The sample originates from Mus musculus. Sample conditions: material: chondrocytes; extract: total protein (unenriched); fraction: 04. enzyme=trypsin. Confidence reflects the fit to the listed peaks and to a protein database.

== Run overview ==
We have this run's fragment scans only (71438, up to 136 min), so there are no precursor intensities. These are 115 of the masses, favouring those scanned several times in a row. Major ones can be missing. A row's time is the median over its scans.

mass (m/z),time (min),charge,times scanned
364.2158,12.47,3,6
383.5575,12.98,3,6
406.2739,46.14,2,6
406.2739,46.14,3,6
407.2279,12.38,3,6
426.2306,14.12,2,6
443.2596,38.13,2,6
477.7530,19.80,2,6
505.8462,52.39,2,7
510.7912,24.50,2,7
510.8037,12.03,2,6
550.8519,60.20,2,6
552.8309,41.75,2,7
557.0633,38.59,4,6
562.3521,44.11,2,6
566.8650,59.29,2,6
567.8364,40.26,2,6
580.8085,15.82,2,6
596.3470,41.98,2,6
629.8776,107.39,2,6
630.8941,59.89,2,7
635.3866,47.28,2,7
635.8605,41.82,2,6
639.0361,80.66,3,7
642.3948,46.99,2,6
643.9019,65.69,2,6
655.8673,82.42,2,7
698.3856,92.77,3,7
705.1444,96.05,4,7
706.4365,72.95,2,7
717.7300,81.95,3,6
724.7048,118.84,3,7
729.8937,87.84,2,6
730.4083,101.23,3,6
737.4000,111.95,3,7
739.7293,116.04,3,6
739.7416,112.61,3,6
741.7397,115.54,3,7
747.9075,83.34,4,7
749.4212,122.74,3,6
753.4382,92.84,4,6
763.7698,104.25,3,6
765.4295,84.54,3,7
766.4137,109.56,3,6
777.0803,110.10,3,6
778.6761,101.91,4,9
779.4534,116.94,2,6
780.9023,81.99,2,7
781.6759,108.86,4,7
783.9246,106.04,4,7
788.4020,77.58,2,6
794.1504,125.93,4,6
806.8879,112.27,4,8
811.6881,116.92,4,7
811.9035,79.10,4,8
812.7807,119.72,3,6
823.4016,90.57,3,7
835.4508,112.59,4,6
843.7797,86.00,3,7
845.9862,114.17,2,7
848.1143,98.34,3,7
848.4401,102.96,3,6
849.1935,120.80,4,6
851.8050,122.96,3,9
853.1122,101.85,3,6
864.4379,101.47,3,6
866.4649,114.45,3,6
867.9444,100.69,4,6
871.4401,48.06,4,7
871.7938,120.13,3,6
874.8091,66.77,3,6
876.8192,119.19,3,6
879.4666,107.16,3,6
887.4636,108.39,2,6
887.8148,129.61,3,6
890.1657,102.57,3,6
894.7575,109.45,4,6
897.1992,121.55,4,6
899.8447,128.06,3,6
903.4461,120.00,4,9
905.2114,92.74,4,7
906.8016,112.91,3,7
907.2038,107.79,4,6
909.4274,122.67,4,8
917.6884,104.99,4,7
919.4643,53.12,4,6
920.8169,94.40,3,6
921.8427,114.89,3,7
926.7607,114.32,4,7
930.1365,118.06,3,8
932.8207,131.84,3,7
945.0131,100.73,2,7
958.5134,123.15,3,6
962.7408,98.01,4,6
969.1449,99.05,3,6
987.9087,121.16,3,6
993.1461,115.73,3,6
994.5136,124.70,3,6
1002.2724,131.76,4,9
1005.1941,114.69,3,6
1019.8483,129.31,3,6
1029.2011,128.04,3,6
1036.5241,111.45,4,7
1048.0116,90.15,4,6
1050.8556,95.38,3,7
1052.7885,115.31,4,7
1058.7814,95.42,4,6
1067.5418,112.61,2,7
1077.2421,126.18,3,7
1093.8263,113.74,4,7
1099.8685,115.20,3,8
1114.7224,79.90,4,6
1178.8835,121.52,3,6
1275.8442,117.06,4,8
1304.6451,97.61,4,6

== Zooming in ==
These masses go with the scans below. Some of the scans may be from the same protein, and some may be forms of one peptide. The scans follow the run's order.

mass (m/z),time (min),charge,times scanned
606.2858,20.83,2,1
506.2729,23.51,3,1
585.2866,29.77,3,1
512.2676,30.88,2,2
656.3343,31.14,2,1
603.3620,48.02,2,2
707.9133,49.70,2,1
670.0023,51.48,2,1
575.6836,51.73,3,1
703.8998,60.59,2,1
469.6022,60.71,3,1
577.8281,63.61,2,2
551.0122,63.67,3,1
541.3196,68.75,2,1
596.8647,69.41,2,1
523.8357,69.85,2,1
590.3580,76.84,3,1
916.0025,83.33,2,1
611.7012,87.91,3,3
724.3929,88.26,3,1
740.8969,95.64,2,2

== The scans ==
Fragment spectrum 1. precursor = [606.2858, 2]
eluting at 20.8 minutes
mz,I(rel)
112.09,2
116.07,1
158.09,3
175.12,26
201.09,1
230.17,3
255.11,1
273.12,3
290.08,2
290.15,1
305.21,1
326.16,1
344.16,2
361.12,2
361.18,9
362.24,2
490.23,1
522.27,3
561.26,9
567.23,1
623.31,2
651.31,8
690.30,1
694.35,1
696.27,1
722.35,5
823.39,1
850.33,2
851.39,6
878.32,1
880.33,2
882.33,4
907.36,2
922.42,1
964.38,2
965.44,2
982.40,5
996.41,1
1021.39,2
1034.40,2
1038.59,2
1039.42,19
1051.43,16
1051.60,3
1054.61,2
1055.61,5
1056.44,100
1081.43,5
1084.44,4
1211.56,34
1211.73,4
Putative peptide: [+304.2071]-GC[+57.0215]EAEADR
Confidence in the match: 0.99
Protein: RRP12-like protein (Rrp12, Q6P5B0)
Fragment matches: 112.09 = imm R-NH3, 158.09 = y1-NH3, 175.12 = y1, 273.12 = y2-NH3, 290.15 = y2, 305.21 = cleaved tag, 344.16 = y3-NH3, 361.12 = C[+57.0215]EA internal, 361.18 = y3, 362.24 = b1, 490.23 = y4, 522.27 = b2, 561.26 = y5, 623.31 = a3, 651.31 = b3, 690.30 = y6, 694.35 = a4, 722.35 = b4, 823.39 = a5, 850.33 = y7, 851.39 = b5, 922.42 = b6, 1211.56 = prec

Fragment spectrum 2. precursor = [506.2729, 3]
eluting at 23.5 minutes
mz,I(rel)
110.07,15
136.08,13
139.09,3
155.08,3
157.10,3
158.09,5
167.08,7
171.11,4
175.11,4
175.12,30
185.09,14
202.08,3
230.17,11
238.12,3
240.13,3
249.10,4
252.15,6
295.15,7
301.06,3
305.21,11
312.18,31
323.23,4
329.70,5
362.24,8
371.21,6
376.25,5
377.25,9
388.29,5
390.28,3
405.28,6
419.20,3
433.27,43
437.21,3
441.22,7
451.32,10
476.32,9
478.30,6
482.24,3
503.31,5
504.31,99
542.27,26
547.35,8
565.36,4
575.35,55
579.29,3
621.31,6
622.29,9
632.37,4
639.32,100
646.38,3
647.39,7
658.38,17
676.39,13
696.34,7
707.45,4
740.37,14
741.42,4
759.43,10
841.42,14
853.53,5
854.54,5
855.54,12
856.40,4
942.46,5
Putative peptide: [+304.2071]-GAAATTTPTEHR
Confidence in the match: 0.99
Protein: Serine/threonine-protein kinase WNK1 (Wnk1, P83741)
Fragment matches: 110.07 = imm H, 158.09 = y1-NH3, 175.12 = y1, 295.15 = y2-NH3, 305.21 = cleaved tag, 312.18 = y2, 362.24 = b1, 405.28 = a2, 433.27 = b2, 441.22 = y3, 476.32 = a3, 504.31 = b3, 542.27 = y4, 547.35 = a4, 575.35 = b4, 621.31 = y5-H2O, 622.29 = y5-NH3, 639.32 = y5, 658.38 = b5-H2O, 676.39 = b5, 740.37 = y6, 759.43 = b6-H2O, 841.42 = y7, 942.46 = y8

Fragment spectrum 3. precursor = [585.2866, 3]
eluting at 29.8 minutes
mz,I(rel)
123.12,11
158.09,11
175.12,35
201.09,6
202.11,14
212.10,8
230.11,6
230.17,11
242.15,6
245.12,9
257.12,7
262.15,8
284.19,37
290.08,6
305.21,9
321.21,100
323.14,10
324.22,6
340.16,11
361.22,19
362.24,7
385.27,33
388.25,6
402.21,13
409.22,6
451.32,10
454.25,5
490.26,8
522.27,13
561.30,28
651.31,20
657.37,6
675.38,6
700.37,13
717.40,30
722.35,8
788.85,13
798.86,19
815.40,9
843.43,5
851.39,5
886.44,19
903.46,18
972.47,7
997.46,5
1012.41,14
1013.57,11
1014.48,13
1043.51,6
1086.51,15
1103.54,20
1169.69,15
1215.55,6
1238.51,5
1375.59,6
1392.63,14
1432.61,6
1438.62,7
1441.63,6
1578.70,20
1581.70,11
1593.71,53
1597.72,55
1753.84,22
Relative to scan 1, this peptide measures about 542.28 Da heavier. Recurring here: scan 1's b1, b2, b3, b4, b5 and y1. Moved by the same mass: scan 1's y3 to 903.46 (y8 here), y5 to 1103.54 (y10 here), y7 to 1392.63 (y12 here).
Putative peptide: [+304.2071]-GC[+57.0215]EAEADRAEVSR
Confidence in the match: 0.99
Protein: RRP12-like protein (Rrp12, Q6P5B0)
Fragment matches: 158.09 = y1-NH3, 175.12 = y1, 245.12 = y2-NH3, 262.15 = y2, 305.21 = cleaved tag, 361.22 = y3, 362.24 = b1, 490.26 = y4, 522.27 = b2, 561.30 = y5, 651.31 = b3, 700.37 = y6-NH3, 717.40 = y6, 722.35 = b4, 815.40 = y7-NH3, 851.39 = b5, 886.44 = y8-NH3, 903.46 = y8, 1086.51 = y10-NH3, 1103.54 = y10, 1215.55 = y11-NH3, 1375.59 = y12-NH3, 1392.63 = y12, 1753.84 = prec

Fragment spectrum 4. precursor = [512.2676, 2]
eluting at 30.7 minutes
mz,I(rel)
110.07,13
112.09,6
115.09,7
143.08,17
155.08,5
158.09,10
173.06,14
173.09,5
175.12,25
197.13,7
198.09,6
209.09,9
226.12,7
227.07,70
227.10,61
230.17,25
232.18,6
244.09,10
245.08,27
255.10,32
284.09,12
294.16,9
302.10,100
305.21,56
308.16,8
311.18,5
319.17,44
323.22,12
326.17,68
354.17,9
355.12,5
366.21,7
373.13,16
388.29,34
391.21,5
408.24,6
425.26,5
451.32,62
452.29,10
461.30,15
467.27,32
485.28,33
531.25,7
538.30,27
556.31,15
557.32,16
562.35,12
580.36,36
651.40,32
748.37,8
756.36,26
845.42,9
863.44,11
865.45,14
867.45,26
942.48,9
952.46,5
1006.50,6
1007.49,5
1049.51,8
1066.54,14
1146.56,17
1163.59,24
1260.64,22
Putative peptide: [+42.0106]-SDGAAEK[+304.2071]
Confidence in the match: 0.99
Protein: Serine/threonine-protein kinase WNK1 (Wnk1, P83741)
Fragment matches: 227.07 = b2-H2O, 244.09 = DGA internal, 245.08 = b2, 284.09 = b3-H2O, 302.10 = b3, 305.21 = cleaved tag, 355.12 = b4-H2O, 373.13 = b4, 451.32 = y1, 562.35 = y2-H2O, 580.36 = y2, 651.40 = y3

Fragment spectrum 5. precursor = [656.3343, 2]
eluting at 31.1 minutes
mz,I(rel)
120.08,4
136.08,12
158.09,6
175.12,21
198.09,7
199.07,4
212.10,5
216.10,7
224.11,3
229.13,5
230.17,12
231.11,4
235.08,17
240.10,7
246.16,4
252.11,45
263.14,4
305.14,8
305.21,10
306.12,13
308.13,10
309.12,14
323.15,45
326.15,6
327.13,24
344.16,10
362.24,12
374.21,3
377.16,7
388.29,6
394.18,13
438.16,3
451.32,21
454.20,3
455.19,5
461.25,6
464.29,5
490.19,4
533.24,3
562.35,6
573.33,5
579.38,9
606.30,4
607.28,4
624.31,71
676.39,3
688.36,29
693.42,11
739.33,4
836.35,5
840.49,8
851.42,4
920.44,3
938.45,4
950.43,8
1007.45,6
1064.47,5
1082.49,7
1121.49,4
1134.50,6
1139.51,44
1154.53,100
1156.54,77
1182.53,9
Putative peptide: [+304.2071]-GPNDYSQAR
Confidence in the match: 0.99
Protein: Melanoma-associated antigen D1 (Maged1, Q9QYH6)
Fragment matches: 136.08 = imm Y, 158.09 = y1-NH3, 175.12 = y1, 229.13 = y2-NH3, 246.16 = y2, 305.21 = cleaved tag, 327.13 = PND internal, 362.24 = b1, 374.21 = y3, 461.25 = y4, 490.19 = PNDY internal, 573.33 = b3, 606.30 = y5-H2O, 607.28 = y5-NH3, 624.31 = y5, 688.36 = b4, 739.33 = y6, 836.35 = y7-NH3, 851.42 = b5, 920.44 = b6-H2O, 938.45 = b6, 950.43 = y8

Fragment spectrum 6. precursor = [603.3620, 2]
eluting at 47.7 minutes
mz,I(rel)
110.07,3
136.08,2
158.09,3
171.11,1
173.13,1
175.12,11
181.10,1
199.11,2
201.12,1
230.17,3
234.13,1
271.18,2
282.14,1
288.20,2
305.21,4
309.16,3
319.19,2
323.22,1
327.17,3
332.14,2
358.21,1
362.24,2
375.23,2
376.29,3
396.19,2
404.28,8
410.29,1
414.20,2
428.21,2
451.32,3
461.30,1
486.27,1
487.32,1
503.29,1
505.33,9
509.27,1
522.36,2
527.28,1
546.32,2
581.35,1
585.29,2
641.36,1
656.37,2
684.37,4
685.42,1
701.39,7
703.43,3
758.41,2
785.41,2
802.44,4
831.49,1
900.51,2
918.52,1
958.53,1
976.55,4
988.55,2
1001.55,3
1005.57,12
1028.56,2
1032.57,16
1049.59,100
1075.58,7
Putative peptide: [+304.2071]-VTPTQSLR
Confidence in the match: 0.99
Protein: DNA replication licensing factor MCM4 (Mcm4, P49717)
Fragment matches: 158.09 = y1-NH3, 175.12 = y1, 271.18 = y2-NH3, 288.20 = y2, 305.21 = cleaved tag, 309.16 = PTQ-H2O internal, 327.17 = PTQ internal, 358.21 = y3-NH3, 375.23 = y3, 376.29 = a1, 404.28 = b1, 414.20 = PTQS internal, 428.21 = TPTQ internal, 486.27 = y4-NH3, 487.32 = b2-H2O, 503.29 = y4, 505.33 = b2, 527.28 = PTQSL internal, 684.37 = y6-NH3, 685.42 = b4-H2O, 701.39 = y6, 703.43 = b4, 785.41 = y7-NH3, 802.44 = y7, 831.49 = b5, 900.51 = b6-H2O, 918.52 = b6

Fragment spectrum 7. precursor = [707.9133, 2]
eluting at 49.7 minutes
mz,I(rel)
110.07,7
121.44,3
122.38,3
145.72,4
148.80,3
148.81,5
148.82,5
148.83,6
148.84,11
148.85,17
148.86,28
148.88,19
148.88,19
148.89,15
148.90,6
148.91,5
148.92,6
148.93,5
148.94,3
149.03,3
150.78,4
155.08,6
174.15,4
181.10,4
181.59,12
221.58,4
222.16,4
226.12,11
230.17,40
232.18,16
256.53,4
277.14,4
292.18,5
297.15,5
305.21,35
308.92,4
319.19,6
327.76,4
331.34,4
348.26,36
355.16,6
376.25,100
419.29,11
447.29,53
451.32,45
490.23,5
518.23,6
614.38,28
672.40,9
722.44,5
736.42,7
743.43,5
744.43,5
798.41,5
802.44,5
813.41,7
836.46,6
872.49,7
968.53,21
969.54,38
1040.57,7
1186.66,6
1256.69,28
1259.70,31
Putative peptide: [+304.2071]-AAPGAEYK[+304.2071]
Confidence in the match: 0.95
Protein: RRP12-like protein (Rrp12, Q6P5B0)
Fragment matches: 226.12 = APG internal, 297.15 = APGA internal, 305.21 = cleaved tag, 348.26 = a1, 355.16 = PGAE internal, 376.25 = b1, 419.29 = a2, 447.29 = b2, 451.32 = y1, 518.23 = PGAEY internal, 614.38 = y2, 672.40 = b5, 743.43 = y3, 968.53 = y6

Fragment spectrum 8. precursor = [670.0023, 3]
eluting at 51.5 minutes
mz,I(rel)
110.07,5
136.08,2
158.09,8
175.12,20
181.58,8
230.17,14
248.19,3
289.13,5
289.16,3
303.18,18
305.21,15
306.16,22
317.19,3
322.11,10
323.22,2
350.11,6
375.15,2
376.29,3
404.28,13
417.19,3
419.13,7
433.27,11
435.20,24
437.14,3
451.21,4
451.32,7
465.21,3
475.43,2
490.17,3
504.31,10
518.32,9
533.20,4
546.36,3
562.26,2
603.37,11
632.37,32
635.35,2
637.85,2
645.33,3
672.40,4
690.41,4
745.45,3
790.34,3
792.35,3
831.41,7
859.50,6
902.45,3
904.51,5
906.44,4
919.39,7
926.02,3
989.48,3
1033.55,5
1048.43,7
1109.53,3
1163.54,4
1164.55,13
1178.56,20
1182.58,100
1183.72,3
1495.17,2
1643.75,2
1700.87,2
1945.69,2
Putative peptide: [+304.2071]-VNNLNVEENNSGDQR selected as M+2
Confidence in the match: 0.99
Protein: Melanoma-associated antigen D1 (Maged1, Q9QYH6)
Fragment matches: 158.09 = y1-NH3, 175.12 = y1, 303.18 = y2, 305.21 = cleaved tag, 376.29 = a1, 404.28 = b1, 518.32 = b2, 562.26 = y5, 632.37 = b3, 745.45 = b4, 790.34 = y7, 859.50 = b5, 919.39 = y8, 1048.43 = y9

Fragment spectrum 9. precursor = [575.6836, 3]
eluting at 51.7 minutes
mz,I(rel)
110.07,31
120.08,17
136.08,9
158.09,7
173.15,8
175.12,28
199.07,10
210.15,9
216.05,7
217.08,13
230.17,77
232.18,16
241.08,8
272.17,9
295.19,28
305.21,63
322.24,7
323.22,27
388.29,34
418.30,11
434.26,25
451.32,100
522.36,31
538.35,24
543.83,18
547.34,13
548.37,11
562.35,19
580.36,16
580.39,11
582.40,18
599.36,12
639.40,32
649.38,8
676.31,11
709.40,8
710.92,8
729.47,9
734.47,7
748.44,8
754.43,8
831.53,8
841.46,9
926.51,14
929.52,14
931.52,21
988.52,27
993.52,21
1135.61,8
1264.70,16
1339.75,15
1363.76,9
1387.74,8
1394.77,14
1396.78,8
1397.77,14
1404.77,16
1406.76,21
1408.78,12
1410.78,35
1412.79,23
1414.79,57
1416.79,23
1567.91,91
Putative peptide: [+304.2071]-K[+304.2071]FSDTSK[+304.2071]
Confidence in the match: 0.99
Protein: RRP12-like protein (Rrp12, Q6P5B0)
Fragment matches: 120.08 = imm F, 305.21 = cleaved tag, 451.32 = y1, 538.35 = y2, 543.83 = b4^2, 639.40 = y3, 754.43 = y4, 841.46 = y5, 988.52 = y6

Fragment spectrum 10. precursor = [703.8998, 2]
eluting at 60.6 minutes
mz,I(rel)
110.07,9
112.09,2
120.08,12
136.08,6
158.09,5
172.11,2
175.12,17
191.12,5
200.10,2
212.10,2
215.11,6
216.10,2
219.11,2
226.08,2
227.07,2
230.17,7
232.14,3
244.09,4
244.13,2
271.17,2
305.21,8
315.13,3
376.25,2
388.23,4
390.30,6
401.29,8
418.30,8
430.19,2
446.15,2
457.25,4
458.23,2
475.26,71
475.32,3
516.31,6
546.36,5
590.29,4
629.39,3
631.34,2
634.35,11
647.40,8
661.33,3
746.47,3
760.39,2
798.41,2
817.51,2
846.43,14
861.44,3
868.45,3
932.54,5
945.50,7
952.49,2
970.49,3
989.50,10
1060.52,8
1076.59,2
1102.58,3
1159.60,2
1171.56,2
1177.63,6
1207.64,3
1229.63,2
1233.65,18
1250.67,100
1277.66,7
Putative peptide: [+304.2071]-LGATVADSGVGR
Confidence in the match: 0.99
Protein: Serine/threonine-protein kinase WNK1 (Wnk1, P83741)
Fragment matches: 112.09 = imm R-NH3, 158.09 = y1-NH3, 175.12 = y1, 215.11 = y2-NH3, 232.14 = y2, 244.13 = SGV internal, 305.21 = cleaved tag, 388.23 = y4, 390.30 = a1, 418.30 = b1, 457.25 = y5-H2O, 458.23 = y5-NH3, 475.26 = y5, 475.32 = b2, 546.36 = b3, 590.29 = y6, 629.39 = b4-H2O, 647.40 = b4, 661.33 = y7, 746.47 = b5, 760.39 = y8, 817.51 = b6, 861.44 = y9, 932.54 = b7, 989.50 = y11, 1076.59 = b9

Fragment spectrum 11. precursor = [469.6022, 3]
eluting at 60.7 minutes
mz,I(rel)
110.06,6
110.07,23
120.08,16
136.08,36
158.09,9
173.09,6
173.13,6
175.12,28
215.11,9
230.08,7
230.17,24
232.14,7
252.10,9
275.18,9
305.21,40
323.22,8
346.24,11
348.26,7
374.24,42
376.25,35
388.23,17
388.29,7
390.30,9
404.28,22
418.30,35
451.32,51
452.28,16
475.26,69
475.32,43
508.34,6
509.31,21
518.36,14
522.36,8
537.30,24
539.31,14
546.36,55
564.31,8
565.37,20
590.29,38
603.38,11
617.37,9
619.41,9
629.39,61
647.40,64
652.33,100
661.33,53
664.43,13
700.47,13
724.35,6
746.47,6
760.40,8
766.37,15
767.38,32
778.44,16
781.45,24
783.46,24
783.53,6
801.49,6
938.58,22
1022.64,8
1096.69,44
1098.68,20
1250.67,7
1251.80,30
The same neutral mass as scan 10, at another charge and at about the same time. Recurring here: that scan's b5, y1, y2, y4, y5, y6, y7 and y8.
Putative peptide: [+304.2071]-LGATVADSGVGR
Confidence in the match: 0.99
Protein: Serine/threonine-protein kinase WNK1 (Wnk1, P83741)
Fragment matches: 158.09 = y1-NH3, 175.12 = y1, 215.11 = y2-NH3, 232.14 = y2, 305.21 = cleaved tag, 388.23 = y4, 390.30 = a1, 418.30 = b1, 475.26 = y5, 475.32 = b2, 518.36 = a3, 546.36 = b3, 590.29 = y6, 619.41 = a4, 629.39 = b4-H2O, 647.40 = b4, 661.33 = y7, 746.47 = b5, 760.40 = y8

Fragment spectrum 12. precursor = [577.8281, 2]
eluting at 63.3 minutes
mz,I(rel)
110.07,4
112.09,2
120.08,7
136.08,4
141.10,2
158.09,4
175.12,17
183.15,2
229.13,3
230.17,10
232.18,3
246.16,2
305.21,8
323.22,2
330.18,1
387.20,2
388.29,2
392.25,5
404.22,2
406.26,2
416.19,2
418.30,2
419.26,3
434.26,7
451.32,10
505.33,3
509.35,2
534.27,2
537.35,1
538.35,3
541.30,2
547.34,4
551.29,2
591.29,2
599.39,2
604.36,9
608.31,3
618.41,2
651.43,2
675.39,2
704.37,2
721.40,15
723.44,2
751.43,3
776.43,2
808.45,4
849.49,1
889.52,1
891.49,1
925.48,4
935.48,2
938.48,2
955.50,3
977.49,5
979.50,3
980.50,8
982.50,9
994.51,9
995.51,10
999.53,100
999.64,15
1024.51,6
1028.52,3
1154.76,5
Putative peptide: [+304.2071]-ELGFGTAR
Confidence in the match: 0.99
Protein: Lysyl oxidase homolog 3 (Loxl3, Q9Z175)
Fragment matches: 112.09 = imm R-NH3, 120.08 = imm F, 158.09 = y1-NH3, 175.12 = y1, 229.13 = y2-NH3, 246.16 = y2, 305.21 = cleaved tag, 330.18 = y3-NH3, 387.20 = y4-NH3, 404.22 = y4, 406.26 = a1, 434.26 = b1, 534.27 = y5-NH3, 547.34 = b2, 551.29 = y5, 591.29 = y6-NH3, 604.36 = b3, 608.31 = y6, 704.37 = y7-NH3, 721.40 = y7, 723.44 = a4, 751.43 = b4, 808.45 = b5, 891.49 = b6-H2O

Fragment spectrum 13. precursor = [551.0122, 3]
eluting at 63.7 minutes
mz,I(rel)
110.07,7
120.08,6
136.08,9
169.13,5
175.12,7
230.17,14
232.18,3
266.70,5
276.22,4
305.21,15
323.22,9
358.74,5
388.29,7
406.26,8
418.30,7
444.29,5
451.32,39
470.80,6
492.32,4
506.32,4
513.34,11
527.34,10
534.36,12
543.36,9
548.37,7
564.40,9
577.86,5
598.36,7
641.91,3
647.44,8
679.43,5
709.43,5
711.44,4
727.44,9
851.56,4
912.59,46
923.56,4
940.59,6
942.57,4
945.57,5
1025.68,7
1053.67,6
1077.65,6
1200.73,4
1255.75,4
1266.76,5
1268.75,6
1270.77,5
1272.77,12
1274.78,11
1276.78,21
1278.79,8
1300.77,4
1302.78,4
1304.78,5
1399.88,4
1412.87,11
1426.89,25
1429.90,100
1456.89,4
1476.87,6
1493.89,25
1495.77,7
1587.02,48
Putative peptide: [+304.2071]-RVPSPVLM[+15.9949]K[+304.2071]
Confidence in the match: 0.90
Protein: RRP12-like protein (Rrp12, Q6P5B0)
Fragment matches: 305.21 = cleaved tag, 451.32 = y1, 470.80 = b6^2, 527.34 = b7^2, 534.36 = y2-CH4SO, 543.36 = b2-NH3, 598.36 = y2, 647.44 = y3-CH4SO, 711.44 = y3, 727.44 = b4-NH3, 912.59 = a6, 923.56 = b6-NH3, 940.59 = b6, 1025.68 = a7, 1053.67 = b7

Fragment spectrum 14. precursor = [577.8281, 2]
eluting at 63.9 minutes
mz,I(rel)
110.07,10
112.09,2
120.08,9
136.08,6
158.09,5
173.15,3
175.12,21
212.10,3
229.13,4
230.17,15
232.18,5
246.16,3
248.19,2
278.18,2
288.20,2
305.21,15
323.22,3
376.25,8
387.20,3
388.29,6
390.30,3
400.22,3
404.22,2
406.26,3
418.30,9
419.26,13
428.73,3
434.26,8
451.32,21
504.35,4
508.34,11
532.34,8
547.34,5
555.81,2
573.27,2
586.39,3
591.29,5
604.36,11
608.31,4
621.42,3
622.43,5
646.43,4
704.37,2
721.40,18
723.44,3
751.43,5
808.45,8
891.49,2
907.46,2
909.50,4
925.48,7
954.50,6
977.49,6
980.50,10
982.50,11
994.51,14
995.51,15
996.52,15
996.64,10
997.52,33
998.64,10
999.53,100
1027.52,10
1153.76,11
Same precursor as scan 12. The peaks in common include scan 12's b3, b4, b5, y1, y2, y4, y6 and y7.
Putative peptide: [+304.2071]-ELGFGTAR
Confidence in the match: 0.99
Protein: Lysyl oxidase homolog 3 (Loxl3, Q9Z175)
Fragment matches: 112.09 = imm R-NH3, 120.08 = imm F, 158.09 = y1-NH3, 175.12 = y1, 229.13 = y2-NH3, 246.16 = y2, 305.21 = cleaved tag, 387.20 = y4-NH3, 404.22 = y4, 406.26 = a1, 434.26 = b1, 547.34 = b2, 591.29 = y6-NH3, 604.36 = b3, 608.31 = y6, 704.37 = y7-NH3, 721.40 = y7, 723.44 = a4, 751.43 = b4, 808.45 = b5, 891.49 = b6-H2O, 909.50 = b6

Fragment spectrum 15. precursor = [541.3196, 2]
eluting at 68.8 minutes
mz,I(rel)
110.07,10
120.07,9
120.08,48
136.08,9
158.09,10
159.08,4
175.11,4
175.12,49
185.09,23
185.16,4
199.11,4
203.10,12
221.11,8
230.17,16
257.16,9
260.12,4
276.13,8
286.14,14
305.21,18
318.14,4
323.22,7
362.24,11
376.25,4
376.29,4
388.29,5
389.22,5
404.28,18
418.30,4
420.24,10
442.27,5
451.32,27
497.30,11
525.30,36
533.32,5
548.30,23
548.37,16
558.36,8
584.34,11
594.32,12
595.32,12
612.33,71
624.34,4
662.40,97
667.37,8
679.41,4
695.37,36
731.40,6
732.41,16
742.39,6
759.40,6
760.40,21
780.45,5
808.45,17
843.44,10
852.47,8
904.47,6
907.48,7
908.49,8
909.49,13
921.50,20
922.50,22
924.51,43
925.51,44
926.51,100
Putative peptide: [+304.2071]-DGAFLVR
Confidence in the match: 0.80
Also possible: [+304.2071]-DFGALVR, probability 0.10
Another sequence also explains some of the peaks.
Protein: 1-phosphatidylinositol 4,5-bisphosphate phosphodiesterase gamma-1 (Plcg1, Q62077), if the peptide is right
Fragment matches under the best match: 120.08 = imm F, 158.09 = y1-NH3, 175.12 = y1, 257.16 = y2-NH3, 276.13 = GAF internal, 305.21 = cleaved tag, 389.22 = GAFL internal, 420.24 = b1, 548.30 = b3, 662.40 = y6, 667.37 = a4, 695.37 = b4, 780.45 = a5, 808.45 = b5

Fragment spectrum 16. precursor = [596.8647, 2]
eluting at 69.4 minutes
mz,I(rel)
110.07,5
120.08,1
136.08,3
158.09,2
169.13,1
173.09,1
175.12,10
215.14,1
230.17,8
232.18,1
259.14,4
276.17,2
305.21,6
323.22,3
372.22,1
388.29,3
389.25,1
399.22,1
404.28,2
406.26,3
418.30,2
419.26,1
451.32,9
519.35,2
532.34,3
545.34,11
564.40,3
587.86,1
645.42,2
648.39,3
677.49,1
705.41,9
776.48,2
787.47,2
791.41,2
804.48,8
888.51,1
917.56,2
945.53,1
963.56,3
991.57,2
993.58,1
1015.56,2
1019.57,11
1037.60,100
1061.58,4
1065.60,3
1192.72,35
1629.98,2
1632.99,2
Putative peptide: [+304.2071]-TLEGVITR
Confidence in the match: 0.99
Protein: DNA repair protein RAD50 (Rad50, P70388)
Fragment matches: 158.09 = y1-NH3, 175.12 = y1, 259.14 = y2-NH3, 276.17 = y2, 305.21 = cleaved tag, 372.22 = y3-NH3, 389.25 = y3, 399.22 = LEGV internal, 406.26 = b1, 519.35 = b2, 545.34 = y5, 587.86 = prec-H2O^2, 648.39 = b3, 705.41 = b4, 776.48 = a5, 787.47 = y7, 804.48 = b5, 917.56 = b6, 1192.72 = prec

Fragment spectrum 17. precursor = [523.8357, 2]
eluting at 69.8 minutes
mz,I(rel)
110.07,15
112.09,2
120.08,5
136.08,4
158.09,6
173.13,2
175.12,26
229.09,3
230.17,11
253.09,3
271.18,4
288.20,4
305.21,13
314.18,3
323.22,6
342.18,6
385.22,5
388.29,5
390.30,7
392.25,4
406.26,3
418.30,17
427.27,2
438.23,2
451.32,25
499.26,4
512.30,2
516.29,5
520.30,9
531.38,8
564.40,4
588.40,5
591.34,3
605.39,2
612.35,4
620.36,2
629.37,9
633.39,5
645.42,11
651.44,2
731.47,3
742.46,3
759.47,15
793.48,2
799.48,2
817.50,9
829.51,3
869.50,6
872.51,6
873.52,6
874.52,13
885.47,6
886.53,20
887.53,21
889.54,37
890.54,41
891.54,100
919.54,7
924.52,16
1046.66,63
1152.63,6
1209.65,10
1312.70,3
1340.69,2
Putative peptide: [+304.2071]-LLGGNIR
Confidence in the match: 0.85
Also possible: [+304.2071]-ILGGNLR, probability 0.15
These differ only by I and L, which have the same mass.
Protein: Fatty acid CoA ligase Acsl3 (Acsl3, Q9CZW4)
Fragment matches under the best match: 112.09 = imm R-NH3, 158.09 = y1-NH3, 175.12 = y1, 271.18 = y2-NH3, 288.20 = y2, 305.21 = cleaved tag, 385.22 = y3-NH3, 390.30 = a1, 418.30 = b1, 499.26 = y5-NH3, 516.29 = y5, 531.38 = b2, 588.40 = b3, 612.35 = y6-NH3, 629.37 = y6, 645.42 = b4, 731.47 = a5, 759.47 = b5, 1046.66 = prec

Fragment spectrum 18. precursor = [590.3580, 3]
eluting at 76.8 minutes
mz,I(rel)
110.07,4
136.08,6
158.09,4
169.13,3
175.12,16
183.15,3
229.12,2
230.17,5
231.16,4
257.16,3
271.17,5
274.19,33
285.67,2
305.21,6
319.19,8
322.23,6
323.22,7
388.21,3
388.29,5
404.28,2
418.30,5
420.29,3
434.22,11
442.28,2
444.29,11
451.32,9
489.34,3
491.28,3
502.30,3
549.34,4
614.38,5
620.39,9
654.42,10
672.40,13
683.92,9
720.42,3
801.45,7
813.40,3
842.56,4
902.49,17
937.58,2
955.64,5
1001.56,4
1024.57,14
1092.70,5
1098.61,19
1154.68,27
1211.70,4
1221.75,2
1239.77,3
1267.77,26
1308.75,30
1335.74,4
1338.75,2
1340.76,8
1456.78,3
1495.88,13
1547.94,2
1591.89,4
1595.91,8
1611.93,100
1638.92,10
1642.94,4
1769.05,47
Putative peptide: [+304.2071]-RPLPVTEGLVEVR
Confidence in the match: 0.99
Protein: Lysyl oxidase homolog 3 (Loxl3, Q9Z175)
Fragment matches: 158.09 = y1-NH3, 175.12 = y1, 229.12 = VE internal, 231.16 = b1^2, 257.16 = y2-NH3, 271.17 = b2-NH3^2, 274.19 = y2, 305.21 = cleaved tag, 502.30 = y4, 549.34 = b7^2, 654.42 = b3-NH3, 672.40 = y6, 683.92 = b10^2, 801.45 = y7, 902.49 = y8, 1001.56 = y9, 1098.61 = y10, 1154.68 = b8, 1211.70 = y11, 1239.77 = a9, 1267.77 = b9, 1308.75 = y12, 1495.88 = b11, 1769.05 = prec

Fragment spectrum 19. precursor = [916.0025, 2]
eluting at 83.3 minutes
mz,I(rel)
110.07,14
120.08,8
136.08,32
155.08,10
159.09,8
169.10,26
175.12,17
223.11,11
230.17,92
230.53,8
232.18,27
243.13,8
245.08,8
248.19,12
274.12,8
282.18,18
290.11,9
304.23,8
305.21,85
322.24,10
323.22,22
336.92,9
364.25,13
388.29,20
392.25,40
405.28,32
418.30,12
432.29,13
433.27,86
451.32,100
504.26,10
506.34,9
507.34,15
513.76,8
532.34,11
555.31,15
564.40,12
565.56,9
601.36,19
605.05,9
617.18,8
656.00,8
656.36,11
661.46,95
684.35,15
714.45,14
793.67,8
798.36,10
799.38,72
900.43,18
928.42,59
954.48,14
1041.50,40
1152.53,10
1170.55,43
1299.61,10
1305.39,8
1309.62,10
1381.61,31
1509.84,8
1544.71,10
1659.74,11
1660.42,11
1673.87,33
Putative peptide: [+304.2071]-SYEDELEPLK[+304.2071]
Confidence in the match: 0.99
Protein: DNA repair protein RAD50 (Rad50, P70388)
Fragment matches: 136.08 = imm Y, 305.21 = cleaved tag, 364.25 = a1, 392.25 = b1, 451.32 = y1, 555.31 = b2, 564.40 = y2, 656.36 = a3, 661.46 = y3, 684.35 = b3, 799.38 = b4, 900.43 = a5, 928.42 = b5, 1041.50 = b6, 1152.53 = b7-H2O, 1170.55 = b7

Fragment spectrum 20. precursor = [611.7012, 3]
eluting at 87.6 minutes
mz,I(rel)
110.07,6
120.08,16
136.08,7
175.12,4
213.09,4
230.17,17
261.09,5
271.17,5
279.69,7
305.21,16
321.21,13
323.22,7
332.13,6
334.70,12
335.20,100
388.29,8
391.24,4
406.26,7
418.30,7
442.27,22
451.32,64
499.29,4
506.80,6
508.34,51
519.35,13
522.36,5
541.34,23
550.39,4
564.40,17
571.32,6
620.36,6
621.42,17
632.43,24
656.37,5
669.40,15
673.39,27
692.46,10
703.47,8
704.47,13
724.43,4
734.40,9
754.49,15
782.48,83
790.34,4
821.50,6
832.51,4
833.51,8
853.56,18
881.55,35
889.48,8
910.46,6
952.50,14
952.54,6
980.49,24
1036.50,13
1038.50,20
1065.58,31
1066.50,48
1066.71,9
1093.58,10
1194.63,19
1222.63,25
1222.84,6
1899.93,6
Putative peptide: [+304.2071]-HVQLVMEAIGK[+304.2071]
Confidence in the match: 0.99
Protein: RRP12-like protein (Rrp12, Q6P5B0)
Fragment matches: 110.07 = imm H, 261.09 = ME internal, 271.17 = b2^2, 305.21 = cleaved tag, 332.13 = MEA internal, 335.20 = b3^2, 442.27 = b1, 451.32 = y1, 506.80 = b6^2, 508.34 = y2, 541.34 = b2, 571.32 = b7^2, 621.42 = y3, 669.40 = b3, 692.46 = y4, 754.49 = a4, 782.48 = b4, 821.50 = y5, 853.56 = a5, 881.55 = b5, 952.54 = y6

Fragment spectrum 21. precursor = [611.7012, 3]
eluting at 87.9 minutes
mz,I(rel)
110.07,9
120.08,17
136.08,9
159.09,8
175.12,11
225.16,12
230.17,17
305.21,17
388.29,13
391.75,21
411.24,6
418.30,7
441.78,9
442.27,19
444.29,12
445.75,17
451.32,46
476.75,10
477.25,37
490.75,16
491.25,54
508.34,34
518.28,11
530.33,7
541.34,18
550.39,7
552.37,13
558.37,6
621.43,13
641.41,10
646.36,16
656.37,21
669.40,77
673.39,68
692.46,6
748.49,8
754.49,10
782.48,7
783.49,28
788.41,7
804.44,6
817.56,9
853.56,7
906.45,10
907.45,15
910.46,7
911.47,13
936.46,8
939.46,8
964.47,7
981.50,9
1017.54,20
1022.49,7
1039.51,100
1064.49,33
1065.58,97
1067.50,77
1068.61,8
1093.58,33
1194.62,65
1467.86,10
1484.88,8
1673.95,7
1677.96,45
Same precursor as scan 20 and at about the same time. Shared peaks include that scan's b1, b2, b3, b4, y1, y2, y3 and y4.
Putative peptide: [+304.2071]-HVQLVMEAIGK[+304.2071]
Confidence in the match: 0.99
Protein: RRP12-like protein (Rrp12, Q6P5B0)
Fragment matches: 110.07 = imm H, 305.21 = cleaved tag, 391.75 = b4^2, 442.27 = b1, 451.32 = y1, 508.34 = y2, 541.34 = b2, 621.43 = y3, 641.41 = a3, 669.40 = b3, 692.46 = y4, 754.49 = a4, 782.48 = b4

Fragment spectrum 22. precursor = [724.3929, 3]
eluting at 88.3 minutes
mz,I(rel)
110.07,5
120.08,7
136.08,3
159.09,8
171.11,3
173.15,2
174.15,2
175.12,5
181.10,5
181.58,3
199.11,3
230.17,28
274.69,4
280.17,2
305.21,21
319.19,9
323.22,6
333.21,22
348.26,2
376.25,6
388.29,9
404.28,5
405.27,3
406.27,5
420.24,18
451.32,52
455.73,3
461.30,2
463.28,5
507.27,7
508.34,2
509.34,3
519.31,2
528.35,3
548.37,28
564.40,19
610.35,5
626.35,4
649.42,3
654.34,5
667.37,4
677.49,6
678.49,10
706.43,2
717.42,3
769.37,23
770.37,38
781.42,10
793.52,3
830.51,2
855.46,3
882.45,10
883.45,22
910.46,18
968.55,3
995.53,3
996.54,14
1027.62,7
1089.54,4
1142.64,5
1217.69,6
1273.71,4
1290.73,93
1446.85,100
Putative peptide: [+304.2071]-ASFGNEPTVEWTPK[+304.2071]
Confidence in the match: 0.99
Protein: A disintegrin and metalloproteinase with thrombospondin motifs 1 (Adamts1, P97857)
Fragment matches: 120.08 = imm F, 159.09 = imm W, 274.69 = y2^2, 305.21 = cleaved tag, 348.26 = a1, 376.25 = b1, 451.32 = y1, 463.28 = b2, 548.37 = y2, 610.35 = b3, 649.42 = y3, 667.37 = b4, 781.42 = b5, 910.46 = b6
Likely interfering peptide: [+304.2071]-DSFDIIK[+304.2071]/2 at m/z 723.43, with 507.27 = b2, 564.40 = y2, 654.34 = b3, 677.49 = y3, 769.37 = b4, 882.45 = b5, 995.53 = b6

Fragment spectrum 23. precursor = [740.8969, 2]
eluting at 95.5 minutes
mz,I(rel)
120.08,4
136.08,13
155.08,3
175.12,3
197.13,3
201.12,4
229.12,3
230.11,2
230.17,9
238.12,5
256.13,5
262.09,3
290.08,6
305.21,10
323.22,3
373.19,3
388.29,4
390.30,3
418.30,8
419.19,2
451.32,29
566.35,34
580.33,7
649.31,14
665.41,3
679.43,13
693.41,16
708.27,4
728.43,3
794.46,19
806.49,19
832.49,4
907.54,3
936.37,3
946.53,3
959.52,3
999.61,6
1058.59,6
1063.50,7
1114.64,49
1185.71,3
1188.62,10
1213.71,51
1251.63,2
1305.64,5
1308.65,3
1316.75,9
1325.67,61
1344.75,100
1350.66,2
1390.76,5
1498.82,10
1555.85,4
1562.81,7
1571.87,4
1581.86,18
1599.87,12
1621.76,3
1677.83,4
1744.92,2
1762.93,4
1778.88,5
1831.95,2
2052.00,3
Putative peptide: [+304.2071]-IWLDNLSC[+57.0215]R
Confidence in the match: 0.90
Protein: Lysyl oxidase homolog 3 (Loxl3, Q9Z175)
Fragment matches: 175.12 = y1, 305.21 = cleaved tag, 390.30 = a1, 418.30 = b1, 649.31 = y5, 832.49 = b4, 946.53 = b5, 1063.50 = y8

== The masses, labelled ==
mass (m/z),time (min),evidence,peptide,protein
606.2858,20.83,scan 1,[+304.2071]-GC[+57.0215]EAEADR,Rrp12
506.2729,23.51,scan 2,[+304.2071]-GAAATTTPTEHR,Wnk1
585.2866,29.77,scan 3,[+304.2071]-GC[+57.0215]EAEADRAEVSR,Rrp12
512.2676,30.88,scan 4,[+42.0106]-SDGAAEK[+304.2071],Wnk1
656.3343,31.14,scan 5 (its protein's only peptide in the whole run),[+304.2071]-GPNDYSQAR,Maged1 (rests on one peptide)
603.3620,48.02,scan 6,[+304.2071]-VTPTQSLR,Mcm4
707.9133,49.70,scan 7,[+304.2071]-AAPGAEYK[+304.2071],Rrp12
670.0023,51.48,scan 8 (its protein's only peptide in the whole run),[+304.2071]-VNNLNVEENNSGDQR selected as M+2,Maged1 (rests on one peptide)
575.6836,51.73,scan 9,[+304.2071]-K[+304.2071]FSDTSK[+304.2071],Rrp12
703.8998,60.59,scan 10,[+304.2071]-LGATVADSGVGR,Wnk1
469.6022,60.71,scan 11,[+304.2071]-LGATVADSGVGR,Wnk1
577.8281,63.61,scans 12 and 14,[+304.2071]-ELGFGTAR,Loxl3
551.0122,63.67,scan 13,[+304.2071]-RVPSPVLM[+15.9949]K[+304.2071],Rrp12
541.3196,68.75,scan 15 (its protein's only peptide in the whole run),[+304.2071]-DGAFLVR (uncertain),"Plcg1, if the peptide is right (rests on one peptide)"
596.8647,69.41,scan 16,[+304.2071]-TLEGVITR,Rad50
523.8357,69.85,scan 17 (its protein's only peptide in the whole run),[+304.2071]-LLGGNIR,Acsl3 (rests on one peptide)
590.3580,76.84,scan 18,[+304.2071]-RPLPVTEGLVEVR,Loxl3
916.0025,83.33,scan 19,[+304.2071]-SYEDELEPLK[+304.2071],Rad50
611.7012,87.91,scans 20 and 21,[+304.2071]-HVQLVMEAIGK[+304.2071],Rrp12
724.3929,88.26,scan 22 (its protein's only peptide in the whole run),[+304.2071]-ASFGNEPTVEWTPK[+304.2071],Adamts1 (rests on one peptide)
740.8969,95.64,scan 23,[+304.2071]-IWLDNLSC[+57.0215]R,Loxl3

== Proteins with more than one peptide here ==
- Scans 1, 3, 7, 9, 13, 20 and 21: 6 peptides of RRP12-like protein (Rrp12, Q6P5B0). These scans cover residues 177-192, 673-685, 982-992 and 1224-1231 of its 1295 residues.
- Scans 2, 4, 10 and 11: 3 peptides of Serine/threonine-protein kinase WNK1 (Wnk1, P83741). These scans cover residues 2-8, 37-48 and 65-76 of its 2377 residues.
- Scans 5 and 8: 2 peptides of Melanoma-associated antigen D1 (Maged1, Q9QYH6). These scans cover residues 92-100 and 247-261 of its 775 residues.
- Scans 12, 14, 18 and 23: 3 peptides of Lysyl oxidase homolog 3 (Loxl3, Q9Z175). These scans cover residues 108-116, 181-193 and 348-355 of its 754 residues.
- Scans 16 and 19: 2 peptides of DNA repair protein RAD50 (Rad50, P70388). These scans cover residues 113-120 and 243-252 of its 1312 residues.